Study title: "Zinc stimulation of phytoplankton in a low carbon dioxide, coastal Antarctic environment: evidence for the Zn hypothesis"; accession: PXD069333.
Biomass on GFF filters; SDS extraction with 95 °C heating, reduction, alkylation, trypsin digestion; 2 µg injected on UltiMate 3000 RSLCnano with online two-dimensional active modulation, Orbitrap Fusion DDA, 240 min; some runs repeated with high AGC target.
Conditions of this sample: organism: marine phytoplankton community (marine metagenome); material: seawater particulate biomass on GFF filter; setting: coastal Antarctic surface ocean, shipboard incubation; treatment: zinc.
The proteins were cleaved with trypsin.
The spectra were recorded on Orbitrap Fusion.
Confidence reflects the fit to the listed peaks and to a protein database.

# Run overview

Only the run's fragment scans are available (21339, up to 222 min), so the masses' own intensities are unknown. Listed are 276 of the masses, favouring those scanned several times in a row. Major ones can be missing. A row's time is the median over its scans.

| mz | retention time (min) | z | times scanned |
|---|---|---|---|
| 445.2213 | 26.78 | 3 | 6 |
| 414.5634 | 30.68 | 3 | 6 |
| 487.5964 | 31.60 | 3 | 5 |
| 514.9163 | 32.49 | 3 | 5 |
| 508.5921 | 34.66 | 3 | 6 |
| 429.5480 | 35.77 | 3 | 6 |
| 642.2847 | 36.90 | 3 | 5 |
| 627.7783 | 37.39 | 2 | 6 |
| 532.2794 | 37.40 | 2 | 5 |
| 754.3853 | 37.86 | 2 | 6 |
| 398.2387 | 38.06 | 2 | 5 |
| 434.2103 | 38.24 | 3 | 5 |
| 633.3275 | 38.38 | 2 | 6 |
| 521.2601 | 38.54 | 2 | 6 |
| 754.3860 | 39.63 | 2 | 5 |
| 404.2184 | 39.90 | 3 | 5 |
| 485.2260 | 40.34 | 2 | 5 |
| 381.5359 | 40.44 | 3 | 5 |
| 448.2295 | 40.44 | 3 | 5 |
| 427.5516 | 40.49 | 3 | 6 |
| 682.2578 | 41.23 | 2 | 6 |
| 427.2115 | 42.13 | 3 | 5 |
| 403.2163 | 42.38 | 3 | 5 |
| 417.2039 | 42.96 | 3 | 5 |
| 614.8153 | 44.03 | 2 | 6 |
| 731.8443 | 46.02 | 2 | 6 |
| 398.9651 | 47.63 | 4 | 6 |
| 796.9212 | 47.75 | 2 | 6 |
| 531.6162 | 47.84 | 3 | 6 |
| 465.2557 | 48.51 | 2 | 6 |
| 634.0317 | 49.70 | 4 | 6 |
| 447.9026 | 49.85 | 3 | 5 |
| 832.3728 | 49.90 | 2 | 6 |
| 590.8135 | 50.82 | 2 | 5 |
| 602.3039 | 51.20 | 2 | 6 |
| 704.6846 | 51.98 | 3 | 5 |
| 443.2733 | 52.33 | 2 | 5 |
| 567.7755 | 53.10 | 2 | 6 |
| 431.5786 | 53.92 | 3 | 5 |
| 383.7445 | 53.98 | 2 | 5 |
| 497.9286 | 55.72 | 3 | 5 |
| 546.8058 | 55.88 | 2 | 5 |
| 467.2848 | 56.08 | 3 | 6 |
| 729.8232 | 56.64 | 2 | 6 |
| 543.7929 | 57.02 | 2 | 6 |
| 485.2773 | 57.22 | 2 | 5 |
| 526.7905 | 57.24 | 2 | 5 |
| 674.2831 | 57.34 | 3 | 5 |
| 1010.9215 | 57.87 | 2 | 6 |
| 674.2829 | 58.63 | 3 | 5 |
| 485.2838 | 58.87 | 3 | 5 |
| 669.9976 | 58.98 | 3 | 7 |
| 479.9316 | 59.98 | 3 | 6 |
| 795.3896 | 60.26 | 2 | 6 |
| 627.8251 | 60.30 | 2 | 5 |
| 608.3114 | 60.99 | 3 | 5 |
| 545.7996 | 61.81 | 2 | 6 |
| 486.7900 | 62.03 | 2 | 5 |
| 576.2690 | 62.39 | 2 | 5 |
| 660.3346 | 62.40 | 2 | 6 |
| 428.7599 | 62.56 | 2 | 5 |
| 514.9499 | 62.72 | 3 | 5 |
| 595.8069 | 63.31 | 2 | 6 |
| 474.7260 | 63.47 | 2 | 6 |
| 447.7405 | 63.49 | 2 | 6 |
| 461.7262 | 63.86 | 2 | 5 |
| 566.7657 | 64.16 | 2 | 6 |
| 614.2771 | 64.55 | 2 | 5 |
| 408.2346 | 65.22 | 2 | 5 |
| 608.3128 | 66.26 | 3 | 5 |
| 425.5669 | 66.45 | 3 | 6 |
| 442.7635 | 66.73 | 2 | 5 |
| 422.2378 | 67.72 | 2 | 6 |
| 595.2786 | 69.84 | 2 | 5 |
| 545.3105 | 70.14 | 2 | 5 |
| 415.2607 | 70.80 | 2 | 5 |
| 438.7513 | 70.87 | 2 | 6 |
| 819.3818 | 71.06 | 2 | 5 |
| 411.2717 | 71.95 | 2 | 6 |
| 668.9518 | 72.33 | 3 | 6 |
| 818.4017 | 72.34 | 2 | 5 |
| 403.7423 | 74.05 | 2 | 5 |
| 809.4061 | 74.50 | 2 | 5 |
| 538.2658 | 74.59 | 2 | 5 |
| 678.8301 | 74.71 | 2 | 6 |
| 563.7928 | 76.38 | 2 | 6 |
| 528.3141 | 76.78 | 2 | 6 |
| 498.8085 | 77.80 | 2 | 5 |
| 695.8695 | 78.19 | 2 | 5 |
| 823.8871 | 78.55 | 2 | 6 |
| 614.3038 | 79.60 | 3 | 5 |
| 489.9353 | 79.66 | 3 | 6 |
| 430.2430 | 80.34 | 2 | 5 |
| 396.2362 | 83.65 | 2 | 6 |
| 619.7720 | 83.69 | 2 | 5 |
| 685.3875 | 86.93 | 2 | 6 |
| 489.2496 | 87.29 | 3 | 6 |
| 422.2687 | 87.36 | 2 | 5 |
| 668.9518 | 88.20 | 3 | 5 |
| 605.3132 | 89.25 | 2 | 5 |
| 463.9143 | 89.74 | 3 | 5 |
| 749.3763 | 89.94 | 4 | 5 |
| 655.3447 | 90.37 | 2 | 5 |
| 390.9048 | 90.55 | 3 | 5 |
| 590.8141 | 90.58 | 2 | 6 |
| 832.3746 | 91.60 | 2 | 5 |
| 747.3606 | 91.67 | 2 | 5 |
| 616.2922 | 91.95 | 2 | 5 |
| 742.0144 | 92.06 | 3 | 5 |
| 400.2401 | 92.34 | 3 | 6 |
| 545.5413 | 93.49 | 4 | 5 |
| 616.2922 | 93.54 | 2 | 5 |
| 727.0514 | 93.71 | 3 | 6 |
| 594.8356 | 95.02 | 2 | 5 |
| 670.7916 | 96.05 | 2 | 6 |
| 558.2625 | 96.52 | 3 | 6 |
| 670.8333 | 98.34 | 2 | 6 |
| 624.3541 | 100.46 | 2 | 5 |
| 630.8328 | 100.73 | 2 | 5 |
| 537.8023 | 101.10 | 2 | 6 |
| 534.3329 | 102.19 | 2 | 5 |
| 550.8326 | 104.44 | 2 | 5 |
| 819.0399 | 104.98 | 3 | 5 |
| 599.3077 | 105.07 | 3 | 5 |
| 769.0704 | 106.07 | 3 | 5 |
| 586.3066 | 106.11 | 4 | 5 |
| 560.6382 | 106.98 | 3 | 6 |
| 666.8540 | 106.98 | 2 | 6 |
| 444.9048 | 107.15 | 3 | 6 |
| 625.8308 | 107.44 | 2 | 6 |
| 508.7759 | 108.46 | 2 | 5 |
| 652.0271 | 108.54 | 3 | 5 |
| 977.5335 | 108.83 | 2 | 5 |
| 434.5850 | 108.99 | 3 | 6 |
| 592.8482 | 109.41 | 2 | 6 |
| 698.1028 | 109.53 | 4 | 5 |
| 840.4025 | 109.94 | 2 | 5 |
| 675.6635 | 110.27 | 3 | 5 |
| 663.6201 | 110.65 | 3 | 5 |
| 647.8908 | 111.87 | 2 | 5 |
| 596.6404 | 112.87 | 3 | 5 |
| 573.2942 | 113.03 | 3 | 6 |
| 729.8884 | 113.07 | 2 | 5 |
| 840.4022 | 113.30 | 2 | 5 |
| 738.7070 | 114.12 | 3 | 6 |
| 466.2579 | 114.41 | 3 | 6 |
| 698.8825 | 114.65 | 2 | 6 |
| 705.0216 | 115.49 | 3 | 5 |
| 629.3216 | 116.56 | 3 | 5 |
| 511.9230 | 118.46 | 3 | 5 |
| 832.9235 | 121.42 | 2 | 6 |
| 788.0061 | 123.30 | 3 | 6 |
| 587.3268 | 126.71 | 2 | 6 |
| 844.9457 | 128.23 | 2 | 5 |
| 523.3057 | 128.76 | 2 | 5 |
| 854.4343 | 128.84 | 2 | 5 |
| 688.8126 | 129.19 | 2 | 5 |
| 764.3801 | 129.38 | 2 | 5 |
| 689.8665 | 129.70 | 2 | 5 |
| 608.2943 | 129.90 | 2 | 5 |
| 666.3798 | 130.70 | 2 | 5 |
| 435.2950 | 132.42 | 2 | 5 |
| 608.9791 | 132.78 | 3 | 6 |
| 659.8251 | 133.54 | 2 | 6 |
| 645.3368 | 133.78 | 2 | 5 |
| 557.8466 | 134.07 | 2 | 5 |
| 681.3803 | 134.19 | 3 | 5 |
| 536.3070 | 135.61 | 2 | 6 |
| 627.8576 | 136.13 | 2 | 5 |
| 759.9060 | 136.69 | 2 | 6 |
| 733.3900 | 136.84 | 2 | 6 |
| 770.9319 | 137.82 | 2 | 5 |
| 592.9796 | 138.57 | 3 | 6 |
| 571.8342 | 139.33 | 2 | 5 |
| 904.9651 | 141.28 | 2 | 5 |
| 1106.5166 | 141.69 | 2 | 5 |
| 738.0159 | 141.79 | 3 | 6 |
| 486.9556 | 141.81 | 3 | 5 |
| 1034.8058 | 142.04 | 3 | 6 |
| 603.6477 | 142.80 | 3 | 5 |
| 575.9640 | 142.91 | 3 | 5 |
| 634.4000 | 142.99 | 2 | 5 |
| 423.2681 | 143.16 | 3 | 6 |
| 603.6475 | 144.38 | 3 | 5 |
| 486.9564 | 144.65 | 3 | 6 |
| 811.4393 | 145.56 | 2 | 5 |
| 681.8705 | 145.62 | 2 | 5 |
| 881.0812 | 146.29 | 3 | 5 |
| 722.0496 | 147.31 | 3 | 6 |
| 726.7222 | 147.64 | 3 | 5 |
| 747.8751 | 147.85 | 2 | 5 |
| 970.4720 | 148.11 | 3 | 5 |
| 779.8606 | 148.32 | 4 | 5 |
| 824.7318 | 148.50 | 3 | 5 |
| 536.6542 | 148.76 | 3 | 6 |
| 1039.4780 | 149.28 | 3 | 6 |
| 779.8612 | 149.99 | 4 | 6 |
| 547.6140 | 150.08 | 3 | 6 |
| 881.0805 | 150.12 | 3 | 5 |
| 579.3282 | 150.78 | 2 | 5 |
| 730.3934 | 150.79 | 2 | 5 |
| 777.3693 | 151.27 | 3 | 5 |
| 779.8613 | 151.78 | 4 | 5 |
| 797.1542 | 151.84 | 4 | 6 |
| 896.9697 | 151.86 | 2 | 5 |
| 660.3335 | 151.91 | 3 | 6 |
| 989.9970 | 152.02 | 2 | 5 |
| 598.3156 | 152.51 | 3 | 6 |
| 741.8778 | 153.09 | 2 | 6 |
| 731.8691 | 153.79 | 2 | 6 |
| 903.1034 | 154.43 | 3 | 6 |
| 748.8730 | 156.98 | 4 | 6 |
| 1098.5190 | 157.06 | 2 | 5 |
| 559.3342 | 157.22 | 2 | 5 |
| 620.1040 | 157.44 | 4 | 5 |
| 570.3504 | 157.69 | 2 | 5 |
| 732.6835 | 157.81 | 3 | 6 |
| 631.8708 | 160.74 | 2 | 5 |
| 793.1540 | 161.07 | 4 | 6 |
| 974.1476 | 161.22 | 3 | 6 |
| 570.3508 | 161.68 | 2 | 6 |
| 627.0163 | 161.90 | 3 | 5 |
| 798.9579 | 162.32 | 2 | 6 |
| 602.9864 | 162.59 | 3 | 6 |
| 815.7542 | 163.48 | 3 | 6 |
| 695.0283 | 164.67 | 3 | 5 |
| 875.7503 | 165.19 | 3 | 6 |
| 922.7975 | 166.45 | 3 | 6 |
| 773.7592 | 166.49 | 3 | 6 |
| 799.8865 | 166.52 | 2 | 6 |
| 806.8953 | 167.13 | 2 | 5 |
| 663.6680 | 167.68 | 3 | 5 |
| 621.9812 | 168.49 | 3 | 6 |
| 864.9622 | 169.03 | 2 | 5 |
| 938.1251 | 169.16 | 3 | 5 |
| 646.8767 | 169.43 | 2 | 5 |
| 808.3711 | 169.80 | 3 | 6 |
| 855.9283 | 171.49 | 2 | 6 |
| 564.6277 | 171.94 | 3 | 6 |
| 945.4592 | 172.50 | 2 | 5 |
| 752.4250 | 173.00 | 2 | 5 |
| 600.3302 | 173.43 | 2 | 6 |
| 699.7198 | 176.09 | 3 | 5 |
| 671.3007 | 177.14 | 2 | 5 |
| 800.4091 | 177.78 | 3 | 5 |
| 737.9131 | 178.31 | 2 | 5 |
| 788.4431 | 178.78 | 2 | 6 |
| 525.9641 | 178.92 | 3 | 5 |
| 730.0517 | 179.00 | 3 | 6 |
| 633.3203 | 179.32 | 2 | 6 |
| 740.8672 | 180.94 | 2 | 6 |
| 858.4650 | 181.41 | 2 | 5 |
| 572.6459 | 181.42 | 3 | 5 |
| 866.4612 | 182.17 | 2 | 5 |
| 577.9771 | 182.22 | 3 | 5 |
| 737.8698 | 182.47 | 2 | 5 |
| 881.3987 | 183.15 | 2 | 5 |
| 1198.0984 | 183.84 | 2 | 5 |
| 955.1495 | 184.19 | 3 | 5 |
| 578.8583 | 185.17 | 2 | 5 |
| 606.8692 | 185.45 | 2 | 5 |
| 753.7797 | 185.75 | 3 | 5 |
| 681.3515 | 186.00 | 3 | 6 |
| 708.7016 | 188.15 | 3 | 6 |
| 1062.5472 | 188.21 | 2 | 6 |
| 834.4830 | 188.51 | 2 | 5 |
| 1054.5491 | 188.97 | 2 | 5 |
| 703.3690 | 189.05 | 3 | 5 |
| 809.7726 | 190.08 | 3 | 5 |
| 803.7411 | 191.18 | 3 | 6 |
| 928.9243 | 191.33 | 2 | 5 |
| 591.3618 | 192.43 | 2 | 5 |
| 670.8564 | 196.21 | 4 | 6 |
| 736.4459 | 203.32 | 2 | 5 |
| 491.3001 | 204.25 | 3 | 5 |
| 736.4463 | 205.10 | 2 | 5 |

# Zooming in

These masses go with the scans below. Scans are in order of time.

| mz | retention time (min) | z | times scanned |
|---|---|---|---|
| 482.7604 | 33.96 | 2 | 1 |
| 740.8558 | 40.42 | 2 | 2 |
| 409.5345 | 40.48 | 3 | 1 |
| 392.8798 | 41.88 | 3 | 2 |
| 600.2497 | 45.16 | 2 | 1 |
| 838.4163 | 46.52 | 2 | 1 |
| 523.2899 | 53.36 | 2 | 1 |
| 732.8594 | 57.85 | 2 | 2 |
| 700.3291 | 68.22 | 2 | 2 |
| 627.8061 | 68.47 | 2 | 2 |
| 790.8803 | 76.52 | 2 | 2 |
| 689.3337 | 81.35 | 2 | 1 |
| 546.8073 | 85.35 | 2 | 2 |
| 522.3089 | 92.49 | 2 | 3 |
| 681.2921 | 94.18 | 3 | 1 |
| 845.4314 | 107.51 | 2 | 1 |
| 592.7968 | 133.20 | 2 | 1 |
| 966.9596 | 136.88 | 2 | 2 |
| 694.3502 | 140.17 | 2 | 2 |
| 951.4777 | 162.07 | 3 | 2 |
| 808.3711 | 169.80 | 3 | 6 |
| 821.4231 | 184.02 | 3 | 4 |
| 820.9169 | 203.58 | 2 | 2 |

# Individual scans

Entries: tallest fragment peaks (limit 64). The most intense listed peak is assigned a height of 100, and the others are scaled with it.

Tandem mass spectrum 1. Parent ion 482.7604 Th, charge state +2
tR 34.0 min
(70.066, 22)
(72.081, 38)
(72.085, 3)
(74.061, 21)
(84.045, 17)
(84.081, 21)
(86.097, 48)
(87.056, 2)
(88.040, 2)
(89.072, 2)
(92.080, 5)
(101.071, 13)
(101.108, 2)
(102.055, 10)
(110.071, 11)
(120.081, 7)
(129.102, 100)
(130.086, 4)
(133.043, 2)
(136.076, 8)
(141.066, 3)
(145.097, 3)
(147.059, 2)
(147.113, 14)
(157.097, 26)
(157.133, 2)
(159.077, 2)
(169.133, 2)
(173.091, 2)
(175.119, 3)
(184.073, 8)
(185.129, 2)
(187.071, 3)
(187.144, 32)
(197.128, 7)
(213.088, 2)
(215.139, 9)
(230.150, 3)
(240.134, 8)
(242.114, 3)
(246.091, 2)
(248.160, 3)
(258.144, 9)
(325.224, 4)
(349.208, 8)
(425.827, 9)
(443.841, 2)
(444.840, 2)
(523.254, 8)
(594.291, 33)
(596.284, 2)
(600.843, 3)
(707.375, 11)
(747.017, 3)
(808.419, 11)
Peptide call: GVTIAC(+71.04)TTK
Match probability: 90%
Explained peaks: 129.102 (a2+), 86.097 (imm. L/I), 72.081 (imm. V), 594.291 (y5+), 187.144 (TI-CO internal), 157.097 (b2+), 74.061 (imm. T), 84.081 (imm. K-NH3), 147.113 (y1+), 808.419 (y7+), 707.375 (y6+), 258.144 (b3+), 215.139 (TI internal), 523.254 (y4+), 240.134 (b3-H2O+), 349.208 (y3+), 197.128 (TI-H2O internal), 130.086 (y1-NH3+), 248.160 (y2+), 230.150 (a3+), 246.091 (AC(+71.04) internal), 157.133 (IA-CO internal), 185.129 (IA internal), 101.108 (imm. K)

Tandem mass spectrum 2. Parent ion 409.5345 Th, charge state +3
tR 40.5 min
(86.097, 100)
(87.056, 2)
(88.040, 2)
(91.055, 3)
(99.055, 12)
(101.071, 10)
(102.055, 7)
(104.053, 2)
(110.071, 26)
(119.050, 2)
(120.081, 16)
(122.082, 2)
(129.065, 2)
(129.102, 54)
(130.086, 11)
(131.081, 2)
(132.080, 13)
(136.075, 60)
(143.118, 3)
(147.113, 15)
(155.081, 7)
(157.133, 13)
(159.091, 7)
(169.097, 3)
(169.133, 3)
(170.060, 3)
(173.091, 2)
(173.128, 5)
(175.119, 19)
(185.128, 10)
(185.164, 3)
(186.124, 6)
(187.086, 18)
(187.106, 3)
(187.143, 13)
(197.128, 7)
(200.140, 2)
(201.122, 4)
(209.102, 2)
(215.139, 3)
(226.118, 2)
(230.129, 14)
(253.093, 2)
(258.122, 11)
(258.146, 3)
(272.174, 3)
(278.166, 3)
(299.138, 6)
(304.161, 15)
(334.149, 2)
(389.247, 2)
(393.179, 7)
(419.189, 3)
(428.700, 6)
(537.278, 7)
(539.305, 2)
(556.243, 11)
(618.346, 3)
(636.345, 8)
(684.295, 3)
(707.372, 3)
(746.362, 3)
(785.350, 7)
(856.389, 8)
Peptide call: AWIATQHDER
Match probability: 98%
Explained peaks: 86.097 (imm. L/I), 110.071 (imm. H), 175.119 (y1+), 304.161 (y2+), 230.129 (a2+), 258.122 (b2+), 556.243 (y4+), 101.071 (imm. Q), 856.389 (y7+), 393.179 (y6++), 785.350 (y6+), 102.055 (imm. E), 159.091 (imm. W), 428.700 (y7++), 684.295 (y5+), 419.189 (y3+), 88.040 (imm. D), 334.149 (y5-NH3++)

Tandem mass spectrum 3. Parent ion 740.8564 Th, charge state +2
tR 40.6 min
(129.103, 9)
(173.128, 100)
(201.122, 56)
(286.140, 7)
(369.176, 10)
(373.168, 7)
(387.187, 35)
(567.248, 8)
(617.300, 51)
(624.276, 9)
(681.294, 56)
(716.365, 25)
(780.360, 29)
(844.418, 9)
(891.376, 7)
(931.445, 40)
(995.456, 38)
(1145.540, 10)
Peptide call: TVADVSQVGGGSTM(+15.99)R
Match probability: 99%
Explained peaks: 173.128 (a2+), 681.294 (y7+), 201.122 (b2+), 617.300 (y7-CH4SO+), 995.456 (y10+), 387.187 (b4+), 780.360 (y8+), 716.365 (y8-CH4SO+), 369.176 (b4-H2O+), 844.418 (y9-CH4SO+), 624.276 (y6+), 567.248 (y5+), 286.140 (VAD internal), 373.168 (ADVS internal)

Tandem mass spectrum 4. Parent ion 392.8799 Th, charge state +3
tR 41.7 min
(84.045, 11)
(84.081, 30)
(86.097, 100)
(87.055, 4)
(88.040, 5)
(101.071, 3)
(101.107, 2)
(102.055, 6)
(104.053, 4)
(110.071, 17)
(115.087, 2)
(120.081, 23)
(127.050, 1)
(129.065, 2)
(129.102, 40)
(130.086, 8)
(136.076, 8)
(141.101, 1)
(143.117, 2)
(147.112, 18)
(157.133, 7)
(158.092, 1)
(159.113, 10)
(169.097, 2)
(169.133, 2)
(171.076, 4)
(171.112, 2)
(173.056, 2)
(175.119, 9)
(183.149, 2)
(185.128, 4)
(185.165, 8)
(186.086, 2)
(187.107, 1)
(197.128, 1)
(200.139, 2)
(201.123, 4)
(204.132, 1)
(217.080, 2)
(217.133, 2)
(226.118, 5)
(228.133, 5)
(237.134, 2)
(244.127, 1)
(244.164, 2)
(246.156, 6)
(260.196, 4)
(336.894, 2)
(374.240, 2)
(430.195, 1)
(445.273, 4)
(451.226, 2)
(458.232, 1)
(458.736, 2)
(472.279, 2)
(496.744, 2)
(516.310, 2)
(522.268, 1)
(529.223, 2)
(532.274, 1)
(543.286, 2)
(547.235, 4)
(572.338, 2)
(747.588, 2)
Peptide call: KDGELPYGLGK
Match probability: 90%
Explained peaks: 86.097 (imm. L/I), 129.102 (y1-H2O+), 84.081 (imm. K-NH3), 147.112 (y1+), 84.045 (imm. E-H2O), 159.113 (y3++), 130.086 (y1-NH3+), 136.076 (imm. Y), 102.055 (imm. E), 88.040 (imm. D), 226.118 (b2-H2O+), 228.133 (GLG internal), 458.736 (y9-NH3++), 101.107 (a1+), 543.286 (b5+), 374.240 (y4+), 187.107 (y2-NH3+), 204.132 (y2+), 430.195 (b4+), 244.127 (b2+)

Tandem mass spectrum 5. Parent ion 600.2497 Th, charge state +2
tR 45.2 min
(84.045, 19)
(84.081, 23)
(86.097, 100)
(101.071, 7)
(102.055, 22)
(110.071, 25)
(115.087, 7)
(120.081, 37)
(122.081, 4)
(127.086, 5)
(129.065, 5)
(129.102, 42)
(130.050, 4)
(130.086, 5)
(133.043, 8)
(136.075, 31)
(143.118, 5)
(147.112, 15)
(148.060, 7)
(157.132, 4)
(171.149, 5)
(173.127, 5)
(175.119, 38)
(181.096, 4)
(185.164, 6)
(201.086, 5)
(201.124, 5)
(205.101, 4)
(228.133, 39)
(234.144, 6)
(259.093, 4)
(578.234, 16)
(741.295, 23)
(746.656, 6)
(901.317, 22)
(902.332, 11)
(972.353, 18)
Peptide call: GGLAC(+57.02)YQC(+57.02)DR
Match probability: 99%
Explained peaks: 86.097 (imm. L/I), 228.133 (b3+), 175.119 (y1+), 136.075 (imm. Y), 741.295 (y5+), 901.317 (y6+), 84.045 (imm. Q-NH3), 972.353 (y7+), 578.234 (y4+), 133.043 (imm. C(cam)), 101.071 (imm. Q)

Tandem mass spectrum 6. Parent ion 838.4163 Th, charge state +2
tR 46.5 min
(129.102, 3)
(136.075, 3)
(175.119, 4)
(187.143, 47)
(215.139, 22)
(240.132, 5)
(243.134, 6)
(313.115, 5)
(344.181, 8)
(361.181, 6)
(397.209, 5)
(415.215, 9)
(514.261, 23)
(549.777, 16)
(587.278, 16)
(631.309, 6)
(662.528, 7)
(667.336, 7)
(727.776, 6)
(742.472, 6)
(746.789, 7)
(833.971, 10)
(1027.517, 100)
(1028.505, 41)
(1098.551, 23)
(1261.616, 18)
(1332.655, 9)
Peptide call: TIEAYAPSQKPEGER
Match probability: 99%
Explained peaks: 1027.517 (y9+), 187.143 (a2+), 514.261 (y9++), 1098.551 (y10+), 215.139 (b2+), 1261.616 (y11+), 549.777 (y10++), 587.278 (y5+), 415.215 (b4+), 1332.655 (y12+), 344.181 (b3+), 667.336 (PSQKPE internal), 361.181 (y3+), 631.309 (y11++), 243.134 (IE internal), 397.209 (b4-H2O+), 175.119 (y1+), 136.075 (imm. Y)

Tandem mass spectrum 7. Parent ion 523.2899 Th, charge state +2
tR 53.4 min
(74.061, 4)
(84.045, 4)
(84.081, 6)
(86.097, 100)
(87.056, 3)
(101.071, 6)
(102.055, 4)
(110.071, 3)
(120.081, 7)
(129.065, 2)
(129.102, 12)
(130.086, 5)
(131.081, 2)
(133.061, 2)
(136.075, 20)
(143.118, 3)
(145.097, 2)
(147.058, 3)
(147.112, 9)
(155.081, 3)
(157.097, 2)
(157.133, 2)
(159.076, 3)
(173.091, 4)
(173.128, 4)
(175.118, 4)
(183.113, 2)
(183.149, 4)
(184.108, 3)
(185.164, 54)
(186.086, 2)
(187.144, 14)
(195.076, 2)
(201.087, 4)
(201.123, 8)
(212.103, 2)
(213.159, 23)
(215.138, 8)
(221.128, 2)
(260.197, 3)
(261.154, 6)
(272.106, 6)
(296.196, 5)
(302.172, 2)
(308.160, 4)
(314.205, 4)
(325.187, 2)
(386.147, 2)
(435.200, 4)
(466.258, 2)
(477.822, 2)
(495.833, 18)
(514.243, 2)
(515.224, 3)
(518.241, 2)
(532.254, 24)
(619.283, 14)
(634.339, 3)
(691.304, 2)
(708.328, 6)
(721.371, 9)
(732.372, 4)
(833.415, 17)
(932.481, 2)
Peptide call: IVTSLC(+71.04)PGGK
Match probability: 70%
Explained peaks: 86.097 (imm. L/I), 185.164 (a2+), 532.254 (y5+), 213.159 (b2+), 833.415 (y8+), 129.102 (y1-H2O+), 147.112 (y1+), 201.123 (VT internal), 84.081 (imm. K-NH3), 272.106 (C(+71.04)P internal), 261.154 (y3+), 296.196 (b3-H2O+), 130.086 (y1-NH3+), 314.205 (b3+), 74.061 (imm. T), 732.372 (y7+), 173.128 (VT-CO internal), 515.224 (y5-NH3+), 155.081 (PG internal), 932.481 (y9+), 183.113 (VT-H2O internal), 212.103 (PGG internal), 386.147 (C(+71.04)PGG internal), 302.172 (TSL internal)

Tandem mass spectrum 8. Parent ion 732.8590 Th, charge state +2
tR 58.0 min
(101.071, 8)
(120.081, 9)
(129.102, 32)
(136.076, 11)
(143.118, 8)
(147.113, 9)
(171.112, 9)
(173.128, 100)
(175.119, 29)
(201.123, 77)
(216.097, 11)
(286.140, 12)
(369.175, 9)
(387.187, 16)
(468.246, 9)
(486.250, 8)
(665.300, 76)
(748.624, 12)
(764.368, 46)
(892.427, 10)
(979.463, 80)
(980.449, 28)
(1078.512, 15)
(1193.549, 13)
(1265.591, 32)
Against scan 3, this peptide measures about 15.99 Da lighter. Recurring here: that scan's b2+ and b4+. Shifted by that mass: that scan's y7+ to 665.300, y8+ to 764.368, y10+ to 979.463.
Peptide call: TVADVSQVGGGSTMR
Match probability: 99%
Explained peaks: 173.128 (a2+), 979.463 (y10+), 201.123 (b2+), 665.300 (y7+), 764.368 (y8+), 175.119 (y1+), 387.187 (b4+), 1078.512 (y11+), 1193.549 (y12+), 286.140 (VAD internal), 216.097 (SQ internal), 892.427 (y9+), 369.175 (b4-H2O+), 171.112 (VA internal), 468.246 (b5-H2O+), 486.250 (b5+), 101.071 (imm. Q), 143.118 (VA-CO internal)

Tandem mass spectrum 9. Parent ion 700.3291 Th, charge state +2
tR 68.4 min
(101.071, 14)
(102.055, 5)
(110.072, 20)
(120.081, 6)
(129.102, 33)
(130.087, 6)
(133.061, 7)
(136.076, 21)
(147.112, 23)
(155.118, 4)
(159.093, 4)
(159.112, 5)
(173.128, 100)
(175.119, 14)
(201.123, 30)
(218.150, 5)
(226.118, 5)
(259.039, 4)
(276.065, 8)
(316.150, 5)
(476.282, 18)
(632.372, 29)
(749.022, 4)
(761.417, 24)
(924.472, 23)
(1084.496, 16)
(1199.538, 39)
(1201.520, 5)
Peptide call: TVDC(+57.02)YEGVTVTR
Match probability: 99%
Explained peaks: 173.128 (a2+), 1199.538 (y10+), 201.123 (b2+), 632.372 (y6+), 761.417 (y7+), 924.472 (y8+), 136.076 (imm. Y), 476.282 (y4+), 1084.496 (y9+), 175.119 (y1+), 276.065 (DC(+57.02) internal), 102.055 (imm. E), 316.150 (b3+)

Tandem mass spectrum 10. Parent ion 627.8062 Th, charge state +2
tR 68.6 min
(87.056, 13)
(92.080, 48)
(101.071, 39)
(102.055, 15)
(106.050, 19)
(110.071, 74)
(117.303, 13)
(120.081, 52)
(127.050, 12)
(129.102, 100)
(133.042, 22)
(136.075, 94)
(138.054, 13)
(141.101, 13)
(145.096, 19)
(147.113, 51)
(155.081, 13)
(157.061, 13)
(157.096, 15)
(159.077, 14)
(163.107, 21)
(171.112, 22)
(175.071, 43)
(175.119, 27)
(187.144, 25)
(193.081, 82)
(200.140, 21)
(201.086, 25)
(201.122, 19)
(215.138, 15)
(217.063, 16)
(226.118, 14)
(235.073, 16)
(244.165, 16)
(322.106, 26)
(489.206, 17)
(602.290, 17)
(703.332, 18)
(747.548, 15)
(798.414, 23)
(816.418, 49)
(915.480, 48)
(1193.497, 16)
Peptide call: YTSHITIVM(+15.99)SS
Match probability: 99%
Explained peaks: 136.075 (imm. Y), 193.081 (y2+), 110.071 (imm. H), 816.418 (b7+), 915.480 (b8+), 175.071 (y2-H2O+), 322.106 (y3-H2O+), 187.144 (IT-CO internal), 798.414 (b7-H2O+), 106.050 (y1+), 703.332 (b6+), 489.206 (b4+), 602.290 (b5+), 217.063 (M(+15.99)S-H2O internal), 235.073 (M(+15.99)S internal), 215.138 (IT internal)

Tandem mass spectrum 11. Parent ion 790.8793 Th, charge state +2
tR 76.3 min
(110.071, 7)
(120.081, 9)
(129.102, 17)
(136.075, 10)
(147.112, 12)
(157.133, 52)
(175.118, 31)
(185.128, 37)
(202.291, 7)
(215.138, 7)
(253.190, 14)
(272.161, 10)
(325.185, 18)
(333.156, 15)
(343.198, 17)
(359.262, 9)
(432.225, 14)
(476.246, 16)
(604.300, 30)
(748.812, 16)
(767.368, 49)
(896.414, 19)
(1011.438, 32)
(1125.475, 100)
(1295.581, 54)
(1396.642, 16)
Peptide call: ALTGINDEYQATER
Match probability: 99%
Explained peaks: 1125.475 (y9+), 1295.581 (y11+), 157.133 (a2+), 767.368 (y6+), 185.128 (b2+), 1011.438 (y8+), 175.118 (y1+), 604.300 (y5+), 896.414 (y7+), 325.185 (b4-H2O+), 343.198 (b4+), 1396.642 (y12+), 476.246 (y4+), 136.075 (imm. Y), 272.161 (LTG internal), 215.138 (LT internal)

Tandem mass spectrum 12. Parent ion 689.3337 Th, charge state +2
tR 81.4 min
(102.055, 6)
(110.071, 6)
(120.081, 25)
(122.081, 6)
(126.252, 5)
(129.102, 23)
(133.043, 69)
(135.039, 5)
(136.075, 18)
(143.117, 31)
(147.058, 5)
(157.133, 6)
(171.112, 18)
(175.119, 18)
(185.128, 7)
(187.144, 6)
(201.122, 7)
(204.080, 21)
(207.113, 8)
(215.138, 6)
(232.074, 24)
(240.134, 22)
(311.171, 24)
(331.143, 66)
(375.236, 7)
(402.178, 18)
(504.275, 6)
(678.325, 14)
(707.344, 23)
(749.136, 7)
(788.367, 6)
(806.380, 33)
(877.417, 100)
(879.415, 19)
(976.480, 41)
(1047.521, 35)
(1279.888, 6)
Peptide call: GLC(+57.02)AVAQC(+71.04)ESLR
Match probability: 90%
Explained peaks: 877.417 (y7+), 133.043 (imm. C(cam)), 331.143 (b3+), 976.480 (y8+), 1047.521 (y9+), 806.380 (y6+), 143.117 (a2+), 232.074 (C(+57.02)A internal), 204.080 (C(+57.02)A-CO internal), 171.112 (b2+), 175.119 (y1+), 402.178 (b4+), 678.325 (y5+), 201.122 (SL internal), 375.236 (y3+), 102.055 (imm. E), 504.275 (y4+), 788.367 (y6-H2O+)

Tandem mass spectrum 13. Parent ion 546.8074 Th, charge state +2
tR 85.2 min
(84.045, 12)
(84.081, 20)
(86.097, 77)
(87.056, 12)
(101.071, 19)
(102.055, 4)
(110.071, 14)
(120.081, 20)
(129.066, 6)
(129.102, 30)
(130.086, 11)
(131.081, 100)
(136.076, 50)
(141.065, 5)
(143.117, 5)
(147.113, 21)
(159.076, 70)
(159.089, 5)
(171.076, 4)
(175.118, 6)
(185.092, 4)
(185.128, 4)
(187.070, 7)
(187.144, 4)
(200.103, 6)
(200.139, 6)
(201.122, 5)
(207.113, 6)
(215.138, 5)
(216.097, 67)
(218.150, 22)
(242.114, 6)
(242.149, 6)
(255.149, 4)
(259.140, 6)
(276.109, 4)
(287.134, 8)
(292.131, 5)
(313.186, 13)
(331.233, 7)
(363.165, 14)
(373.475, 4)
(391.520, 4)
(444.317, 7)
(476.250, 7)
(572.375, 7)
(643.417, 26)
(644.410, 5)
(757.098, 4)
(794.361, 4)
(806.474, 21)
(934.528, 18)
Peptide call: SAGAYAQLIAK
Match probability: 99%
Explained peaks: 131.081 (a2+), 86.097 (imm. L/I), 159.076 (b2+), 216.097 (b3+), 136.076 (imm. Y), 129.102 (y1-H2O+), 643.417 (y6+), 218.150 (y2+), 147.113 (y1+), 806.474 (y7+), 84.081 (imm. K-NH3), 101.071 (imm. Q), 934.528 (y9+), 363.165 (YAQ internal), 313.186 (AQL internal), 84.045 (imm. Q-NH3), 130.086 (y1-NH3+), 287.134 (b4+), 444.317 (y4+), 476.250 (YAQL internal), 572.375 (y5+), 331.233 (y3+), 200.103 (AQ internal), 259.140 (a4+), 242.149 (QL internal), 200.139 (y2-H2O+), 129.066 (AG internal), 201.122 (y2-NH3+), 292.131 (GAY internal), 141.065 (b2-H2O+), 185.128 (IA internal)

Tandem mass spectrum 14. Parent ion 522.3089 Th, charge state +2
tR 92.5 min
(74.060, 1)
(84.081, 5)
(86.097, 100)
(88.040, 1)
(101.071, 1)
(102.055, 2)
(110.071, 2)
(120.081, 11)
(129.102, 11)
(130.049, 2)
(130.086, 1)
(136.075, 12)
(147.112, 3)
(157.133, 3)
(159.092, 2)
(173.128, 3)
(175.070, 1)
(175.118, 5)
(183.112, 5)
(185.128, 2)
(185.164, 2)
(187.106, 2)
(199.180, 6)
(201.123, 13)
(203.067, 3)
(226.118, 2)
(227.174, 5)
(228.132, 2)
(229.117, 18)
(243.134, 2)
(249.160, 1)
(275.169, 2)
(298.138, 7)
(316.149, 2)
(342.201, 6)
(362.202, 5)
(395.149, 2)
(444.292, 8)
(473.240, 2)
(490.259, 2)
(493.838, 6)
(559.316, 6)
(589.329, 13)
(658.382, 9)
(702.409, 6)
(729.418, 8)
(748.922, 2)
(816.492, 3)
Peptide call: EVLIVAGTNK
Match probability: 85%
Explained peaks: 86.097 (imm. L/I), 229.117 (b2+), 201.123 (a2+), 589.329 (y6+), 129.102 (y1-H2O+), 342.201 (b3+), 199.180 (LI-CO internal), 702.409 (y7+), 84.081 (imm. K-NH3), 362.202 (y3+), 227.174 (LI internal), 147.112 (y1+), 490.259 (y5+), 473.240 (y5-NH3+), 228.132 (VAG internal), 102.055 (a1+), 74.060 (imm. T), 130.086 (y1-NH3+)

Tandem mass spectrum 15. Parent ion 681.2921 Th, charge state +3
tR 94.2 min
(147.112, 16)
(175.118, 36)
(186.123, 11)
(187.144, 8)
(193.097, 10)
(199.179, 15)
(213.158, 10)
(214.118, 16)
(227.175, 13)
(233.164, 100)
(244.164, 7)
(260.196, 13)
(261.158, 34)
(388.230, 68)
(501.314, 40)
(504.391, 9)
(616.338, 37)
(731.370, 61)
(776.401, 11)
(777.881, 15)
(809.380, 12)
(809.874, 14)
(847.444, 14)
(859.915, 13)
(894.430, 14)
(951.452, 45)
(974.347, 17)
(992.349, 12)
Peptide call: EDEEKMDDVGYDDIGGVR
Match probability: 90%
Explained peaks: 388.230 (y4+), 731.370 (y7+), 951.452 (y9+), 501.314 (y5+), 616.338 (y6+), 175.118 (y1+), 974.347 (b8-H2O+), 214.118 (GGV internal), 894.430 (y8+), 992.349 (b8+)

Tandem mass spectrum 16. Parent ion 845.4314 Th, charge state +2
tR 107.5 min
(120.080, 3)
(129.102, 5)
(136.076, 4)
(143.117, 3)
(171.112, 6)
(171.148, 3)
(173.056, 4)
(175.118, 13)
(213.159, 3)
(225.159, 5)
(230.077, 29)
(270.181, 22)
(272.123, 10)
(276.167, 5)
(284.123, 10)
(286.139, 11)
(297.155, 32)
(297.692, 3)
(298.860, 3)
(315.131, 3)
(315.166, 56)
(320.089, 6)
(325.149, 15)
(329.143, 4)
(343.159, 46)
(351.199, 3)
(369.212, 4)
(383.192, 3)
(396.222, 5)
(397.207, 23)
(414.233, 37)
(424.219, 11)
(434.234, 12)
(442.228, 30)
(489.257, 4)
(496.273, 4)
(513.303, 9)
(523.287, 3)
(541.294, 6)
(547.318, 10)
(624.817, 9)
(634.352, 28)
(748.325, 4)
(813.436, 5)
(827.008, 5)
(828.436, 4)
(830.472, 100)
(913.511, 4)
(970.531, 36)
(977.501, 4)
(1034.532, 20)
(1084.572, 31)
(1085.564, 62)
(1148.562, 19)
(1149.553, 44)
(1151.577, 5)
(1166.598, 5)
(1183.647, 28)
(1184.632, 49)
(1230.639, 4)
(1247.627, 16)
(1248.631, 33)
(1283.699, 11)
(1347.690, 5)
Peptide call: GDGLVVN(+0.98)GM(+15.99)PVSLSATR
Match probability: 99%
Explained peaks: 830.472 (y8+), 315.166 (a4+), 343.159 (b4+), 1149.553 (y11+), 414.233 (a5+), 970.531 (y10-CH4SO+), 1248.631 (y12+), 442.228 (b5+), 230.077 (b3+), 634.352 (y6+), 270.181 (GLV internal), 1034.532 (y10+), 325.149 (b4-H2O+), 175.118 (y1+), 434.234 (y4+), 286.139 (DGL internal), 1283.699 (y13-CH4SO+), 424.219 (b5-H2O+), 272.123 (VN(+0.98)G internal), 547.318 (y5+), 624.817 (y12++), 513.303 (a6+), 320.089 (N(+0.98)GM(+15.99) internal), 541.294 (b6+), 171.112 (GL internal), 276.167 (y2+), 1347.690 (y13+), 813.436 (y8-NH3+), 913.511 (y9-CH4SO+), 489.257 (y9++), 977.501 (y9+), 173.056 (b2+), 523.287 (b6-H2O+), 143.117 (GL-CO internal), 213.159 (LV internal)

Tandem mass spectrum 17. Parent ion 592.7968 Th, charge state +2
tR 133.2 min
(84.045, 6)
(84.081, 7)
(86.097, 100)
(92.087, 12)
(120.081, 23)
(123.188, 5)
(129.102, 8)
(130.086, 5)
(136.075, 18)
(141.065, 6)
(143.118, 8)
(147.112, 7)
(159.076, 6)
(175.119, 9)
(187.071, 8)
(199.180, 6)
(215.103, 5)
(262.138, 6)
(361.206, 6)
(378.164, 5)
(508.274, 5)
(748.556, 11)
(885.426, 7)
Peptide call: GEIYDVFVDK
Match probability: 99%
Explained peaks: 86.097 (imm. L/I), 120.081 (imm. F), 136.075 (imm. Y), 187.071 (b2+), 129.102 (y1-H2O+), 147.112 (y1+), 885.426 (y7+), 84.081 (imm. K-NH3), 159.076 (a2+), 262.138 (y2+), 84.045 (imm. E-H2O), 361.206 (y3+), 508.274 (y4+), 130.086 (y1-NH3+), 215.103 (DV internal), 378.164 (YDV internal)

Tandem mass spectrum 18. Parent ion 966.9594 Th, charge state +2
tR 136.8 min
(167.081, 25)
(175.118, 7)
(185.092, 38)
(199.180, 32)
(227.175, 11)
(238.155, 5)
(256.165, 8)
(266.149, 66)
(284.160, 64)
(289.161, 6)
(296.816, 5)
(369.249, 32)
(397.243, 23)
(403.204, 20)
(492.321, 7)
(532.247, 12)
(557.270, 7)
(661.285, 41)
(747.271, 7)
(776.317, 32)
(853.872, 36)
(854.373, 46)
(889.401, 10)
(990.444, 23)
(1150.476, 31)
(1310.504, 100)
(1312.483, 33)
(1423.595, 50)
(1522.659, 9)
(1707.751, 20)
Peptide call: ILPSVIC(+57.02)C(+57.02)TLDEENNR
Match probability: 99%
Explained peaks: 1310.504 (y10+), 266.149 (PSV-H2O internal), 284.160 (PSV internal), 1423.595 (y11+), 854.373 (y14++ 13C), 661.285 (y5+), 185.092 (PS internal), 853.872 (y14++), 199.180 (a2+), 776.317 (y6+), 1150.476 (y9+), 167.081 (PS-H2O internal), 397.243 (LPSV internal), 990.444 (y8+), 403.204 (y3+), 532.247 (y4+), 227.175 (b2+), 889.401 (y7+), 1522.659 (y12+), 492.321 (b5-H2O+), 175.118 (y1+), 557.270 (PSVIC(+57.02) internal), 289.161 (y2+)

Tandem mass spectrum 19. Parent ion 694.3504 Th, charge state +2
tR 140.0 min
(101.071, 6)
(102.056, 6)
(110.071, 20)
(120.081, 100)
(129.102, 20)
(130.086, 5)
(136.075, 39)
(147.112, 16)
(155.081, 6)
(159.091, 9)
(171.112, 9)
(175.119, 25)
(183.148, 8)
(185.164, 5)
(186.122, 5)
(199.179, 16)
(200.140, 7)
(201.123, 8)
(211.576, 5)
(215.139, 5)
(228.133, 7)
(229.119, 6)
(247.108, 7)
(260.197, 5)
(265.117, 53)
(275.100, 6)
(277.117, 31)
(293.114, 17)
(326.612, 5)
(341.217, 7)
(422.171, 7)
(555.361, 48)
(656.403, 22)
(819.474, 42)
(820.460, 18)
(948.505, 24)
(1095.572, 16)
Peptide call: EYFEYTPGILR
Match probability: 99%
Explained peaks: 120.081 (imm. F), 265.117 (a2+), 555.361 (y5+), 819.474 (y7+), 136.075 (imm. Y), 277.117 (FE internal), 175.119 (y1+), 948.505 (y8+), 656.403 (y6+), 293.114 (b2+), 1095.572 (y9+), 171.112 (GI internal), 422.171 (b3-H2O+), 275.100 (b2-H2O+), 155.081 (PG internal), 102.056 (a1+)

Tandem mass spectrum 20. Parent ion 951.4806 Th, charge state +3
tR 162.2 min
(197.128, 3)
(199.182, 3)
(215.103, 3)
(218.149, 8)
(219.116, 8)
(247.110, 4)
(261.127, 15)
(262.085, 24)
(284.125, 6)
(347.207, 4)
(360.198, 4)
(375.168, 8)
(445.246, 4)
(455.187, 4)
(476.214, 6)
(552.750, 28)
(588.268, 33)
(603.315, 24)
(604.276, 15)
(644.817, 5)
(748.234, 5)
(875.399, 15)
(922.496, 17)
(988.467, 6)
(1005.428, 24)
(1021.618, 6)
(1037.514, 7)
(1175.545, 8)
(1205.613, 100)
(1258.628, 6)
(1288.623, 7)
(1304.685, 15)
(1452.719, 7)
Peptide call: NM(+15.99)ITGASQADVALIM(+15.99)VPADGNFTTAIAK
Match probability: 90%
Explained peaks: 1205.613 (y12+), 603.315 (y12++), 1005.428 (b10+), 262.085 (b2+), 922.496 (y9+), 604.276 (b6+), 261.127 (M(+15.99)I internal), 1304.685 (y13+), 219.116 (M(+15.99)V-CO internal), 218.149 (y2+), 375.168 (b3+), 1175.545 (b12+), 1037.514 (y10+), 1288.623 (b13+), 476.214 (b4+), 284.125 (PAD internal), 455.187 (PADGN internal), 445.246 (ALIM(+15.99) internal), 247.110 (M(+15.99)V internal), 215.103 (DV internal), 197.128 (VP internal)

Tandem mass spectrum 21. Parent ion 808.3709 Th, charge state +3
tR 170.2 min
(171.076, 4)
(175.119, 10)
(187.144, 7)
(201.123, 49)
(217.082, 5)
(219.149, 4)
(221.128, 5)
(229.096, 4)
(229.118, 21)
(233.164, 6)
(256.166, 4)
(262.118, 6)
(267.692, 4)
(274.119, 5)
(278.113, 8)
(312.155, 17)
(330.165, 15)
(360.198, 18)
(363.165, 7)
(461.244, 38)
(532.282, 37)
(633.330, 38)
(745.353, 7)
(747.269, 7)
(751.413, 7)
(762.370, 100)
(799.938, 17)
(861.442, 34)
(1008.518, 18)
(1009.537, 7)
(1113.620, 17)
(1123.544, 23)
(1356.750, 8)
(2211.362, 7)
Peptide call: DITFNYASTDTADFVETATANR
Match probability: 99%
Explained peaks: 762.370 (y7+), 201.123 (a2+), 461.244 (y4+), 633.330 (y6+), 532.282 (y5+), 861.442 (y8+), 1123.544 (y10+), 229.118 (b2+), 360.198 (y3+), 1008.518 (y9+), 312.155 (b3-H2O+), 330.165 (b3+), 175.119 (y1+), 278.113 (NY internal), 363.165 (TFN internal), 745.353 (y7-NH3+), 262.118 (FN internal), 217.082 (TD internal)

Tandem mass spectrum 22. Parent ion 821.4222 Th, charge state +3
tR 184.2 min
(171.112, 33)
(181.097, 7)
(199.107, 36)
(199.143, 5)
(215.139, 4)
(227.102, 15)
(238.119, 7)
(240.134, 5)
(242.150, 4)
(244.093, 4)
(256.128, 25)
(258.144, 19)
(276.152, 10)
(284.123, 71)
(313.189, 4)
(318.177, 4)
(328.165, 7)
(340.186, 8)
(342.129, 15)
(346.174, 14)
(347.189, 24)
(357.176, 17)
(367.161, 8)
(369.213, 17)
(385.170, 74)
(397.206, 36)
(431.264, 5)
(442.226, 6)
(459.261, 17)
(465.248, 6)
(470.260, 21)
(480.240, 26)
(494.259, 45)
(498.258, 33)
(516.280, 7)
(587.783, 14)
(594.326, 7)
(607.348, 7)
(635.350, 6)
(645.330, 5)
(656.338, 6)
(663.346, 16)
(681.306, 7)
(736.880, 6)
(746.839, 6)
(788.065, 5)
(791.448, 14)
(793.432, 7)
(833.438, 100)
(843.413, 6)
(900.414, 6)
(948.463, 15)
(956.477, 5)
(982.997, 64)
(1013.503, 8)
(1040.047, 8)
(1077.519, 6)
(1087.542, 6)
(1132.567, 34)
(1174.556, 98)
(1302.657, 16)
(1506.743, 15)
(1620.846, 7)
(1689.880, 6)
Peptide call: unknown

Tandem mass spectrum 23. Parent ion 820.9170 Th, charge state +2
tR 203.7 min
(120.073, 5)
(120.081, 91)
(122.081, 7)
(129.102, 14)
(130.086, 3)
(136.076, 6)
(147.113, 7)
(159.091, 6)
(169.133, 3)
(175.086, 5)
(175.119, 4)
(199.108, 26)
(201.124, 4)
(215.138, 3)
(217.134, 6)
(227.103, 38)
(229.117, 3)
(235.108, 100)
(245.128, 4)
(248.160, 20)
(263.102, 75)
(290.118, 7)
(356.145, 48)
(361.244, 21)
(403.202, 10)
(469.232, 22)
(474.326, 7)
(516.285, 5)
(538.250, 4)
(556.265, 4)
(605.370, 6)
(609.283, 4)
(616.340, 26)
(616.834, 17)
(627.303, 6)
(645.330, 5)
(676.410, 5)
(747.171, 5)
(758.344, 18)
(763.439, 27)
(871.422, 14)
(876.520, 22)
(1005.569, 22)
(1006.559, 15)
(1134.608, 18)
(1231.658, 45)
Peptide call: DFFPEEISAMILTK
Match probability: 99%
Explained peaks: 235.108 (a2+), 120.081 (imm. F), 263.102 (b2+), 356.145 (PEE internal), 1231.658 (y11+), 227.103 (PE internal), 763.439 (y7+), 616.340 (y11++), 199.108 (PE-CO internal), 469.232 (PEEI internal), 876.520 (y8+), 1005.569 (y9+), 361.244 (y3+), 248.160 (y2+), 1134.608 (y10+), 129.102 (y1-H2O+), 403.202 (ISAM internal), 147.113 (y1+), 290.118 (SAM internal), 474.326 (y4+), 605.370 (y5+), 217.134 (FP-CO internal), 676.410 (y6+), 201.124 (IS internal), 556.265 (PEEIS internal), 245.128 (FP internal), 215.138 (LT internal), 130.086 (y1-NH3+)

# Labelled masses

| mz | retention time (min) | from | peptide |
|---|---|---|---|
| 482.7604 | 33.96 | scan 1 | GVTIAC(+71.04)TTK |
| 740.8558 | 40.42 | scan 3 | TVADVSQVGGGSTM(+15.99)R |
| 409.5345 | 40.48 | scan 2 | AWIATQHDER |
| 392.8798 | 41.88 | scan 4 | KDGELPYGLGK |
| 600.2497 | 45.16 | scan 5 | GGLAC(+57.02)YQC(+57.02)DR |
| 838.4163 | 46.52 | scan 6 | TIEAYAPSQKPEGER |
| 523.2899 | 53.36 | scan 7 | IVTSLC(+71.04)PGGK (uncertain) |
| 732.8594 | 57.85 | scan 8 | TVADVSQVGGGSTMR |
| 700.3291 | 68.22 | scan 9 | TVDC(+57.02)YEGVTVTR |
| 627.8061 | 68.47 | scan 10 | YTSHITIVM(+15.99)SS |
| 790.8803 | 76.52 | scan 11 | ALTGINDEYQATER |
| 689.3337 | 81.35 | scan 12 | GLC(+57.02)AVAQC(+71.04)ESLR |
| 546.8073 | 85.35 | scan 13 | SAGAYAQLIAK |
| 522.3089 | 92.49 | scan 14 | EVLIVAGTNK |
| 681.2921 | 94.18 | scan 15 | EDEEKMDDVGYDDIGGVR |
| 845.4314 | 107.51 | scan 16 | GDGLVVN(+0.98)GM(+15.99)PVSLSATR |
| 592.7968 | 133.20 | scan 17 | GEIYDVFVDK |
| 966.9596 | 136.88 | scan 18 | ILPSVIC(+57.02)C(+57.02)TLDEENNR |
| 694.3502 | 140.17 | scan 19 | EYFEYTPGILR |
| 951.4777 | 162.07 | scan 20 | NM(+15.99)ITGASQADVALIM(+15.99)VPADGNFTTAIAK |
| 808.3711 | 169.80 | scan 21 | DITFNYASTDTADFVETATANR |
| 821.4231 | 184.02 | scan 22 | no label |
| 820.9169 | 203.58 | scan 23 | DFFPEEISAMILTK |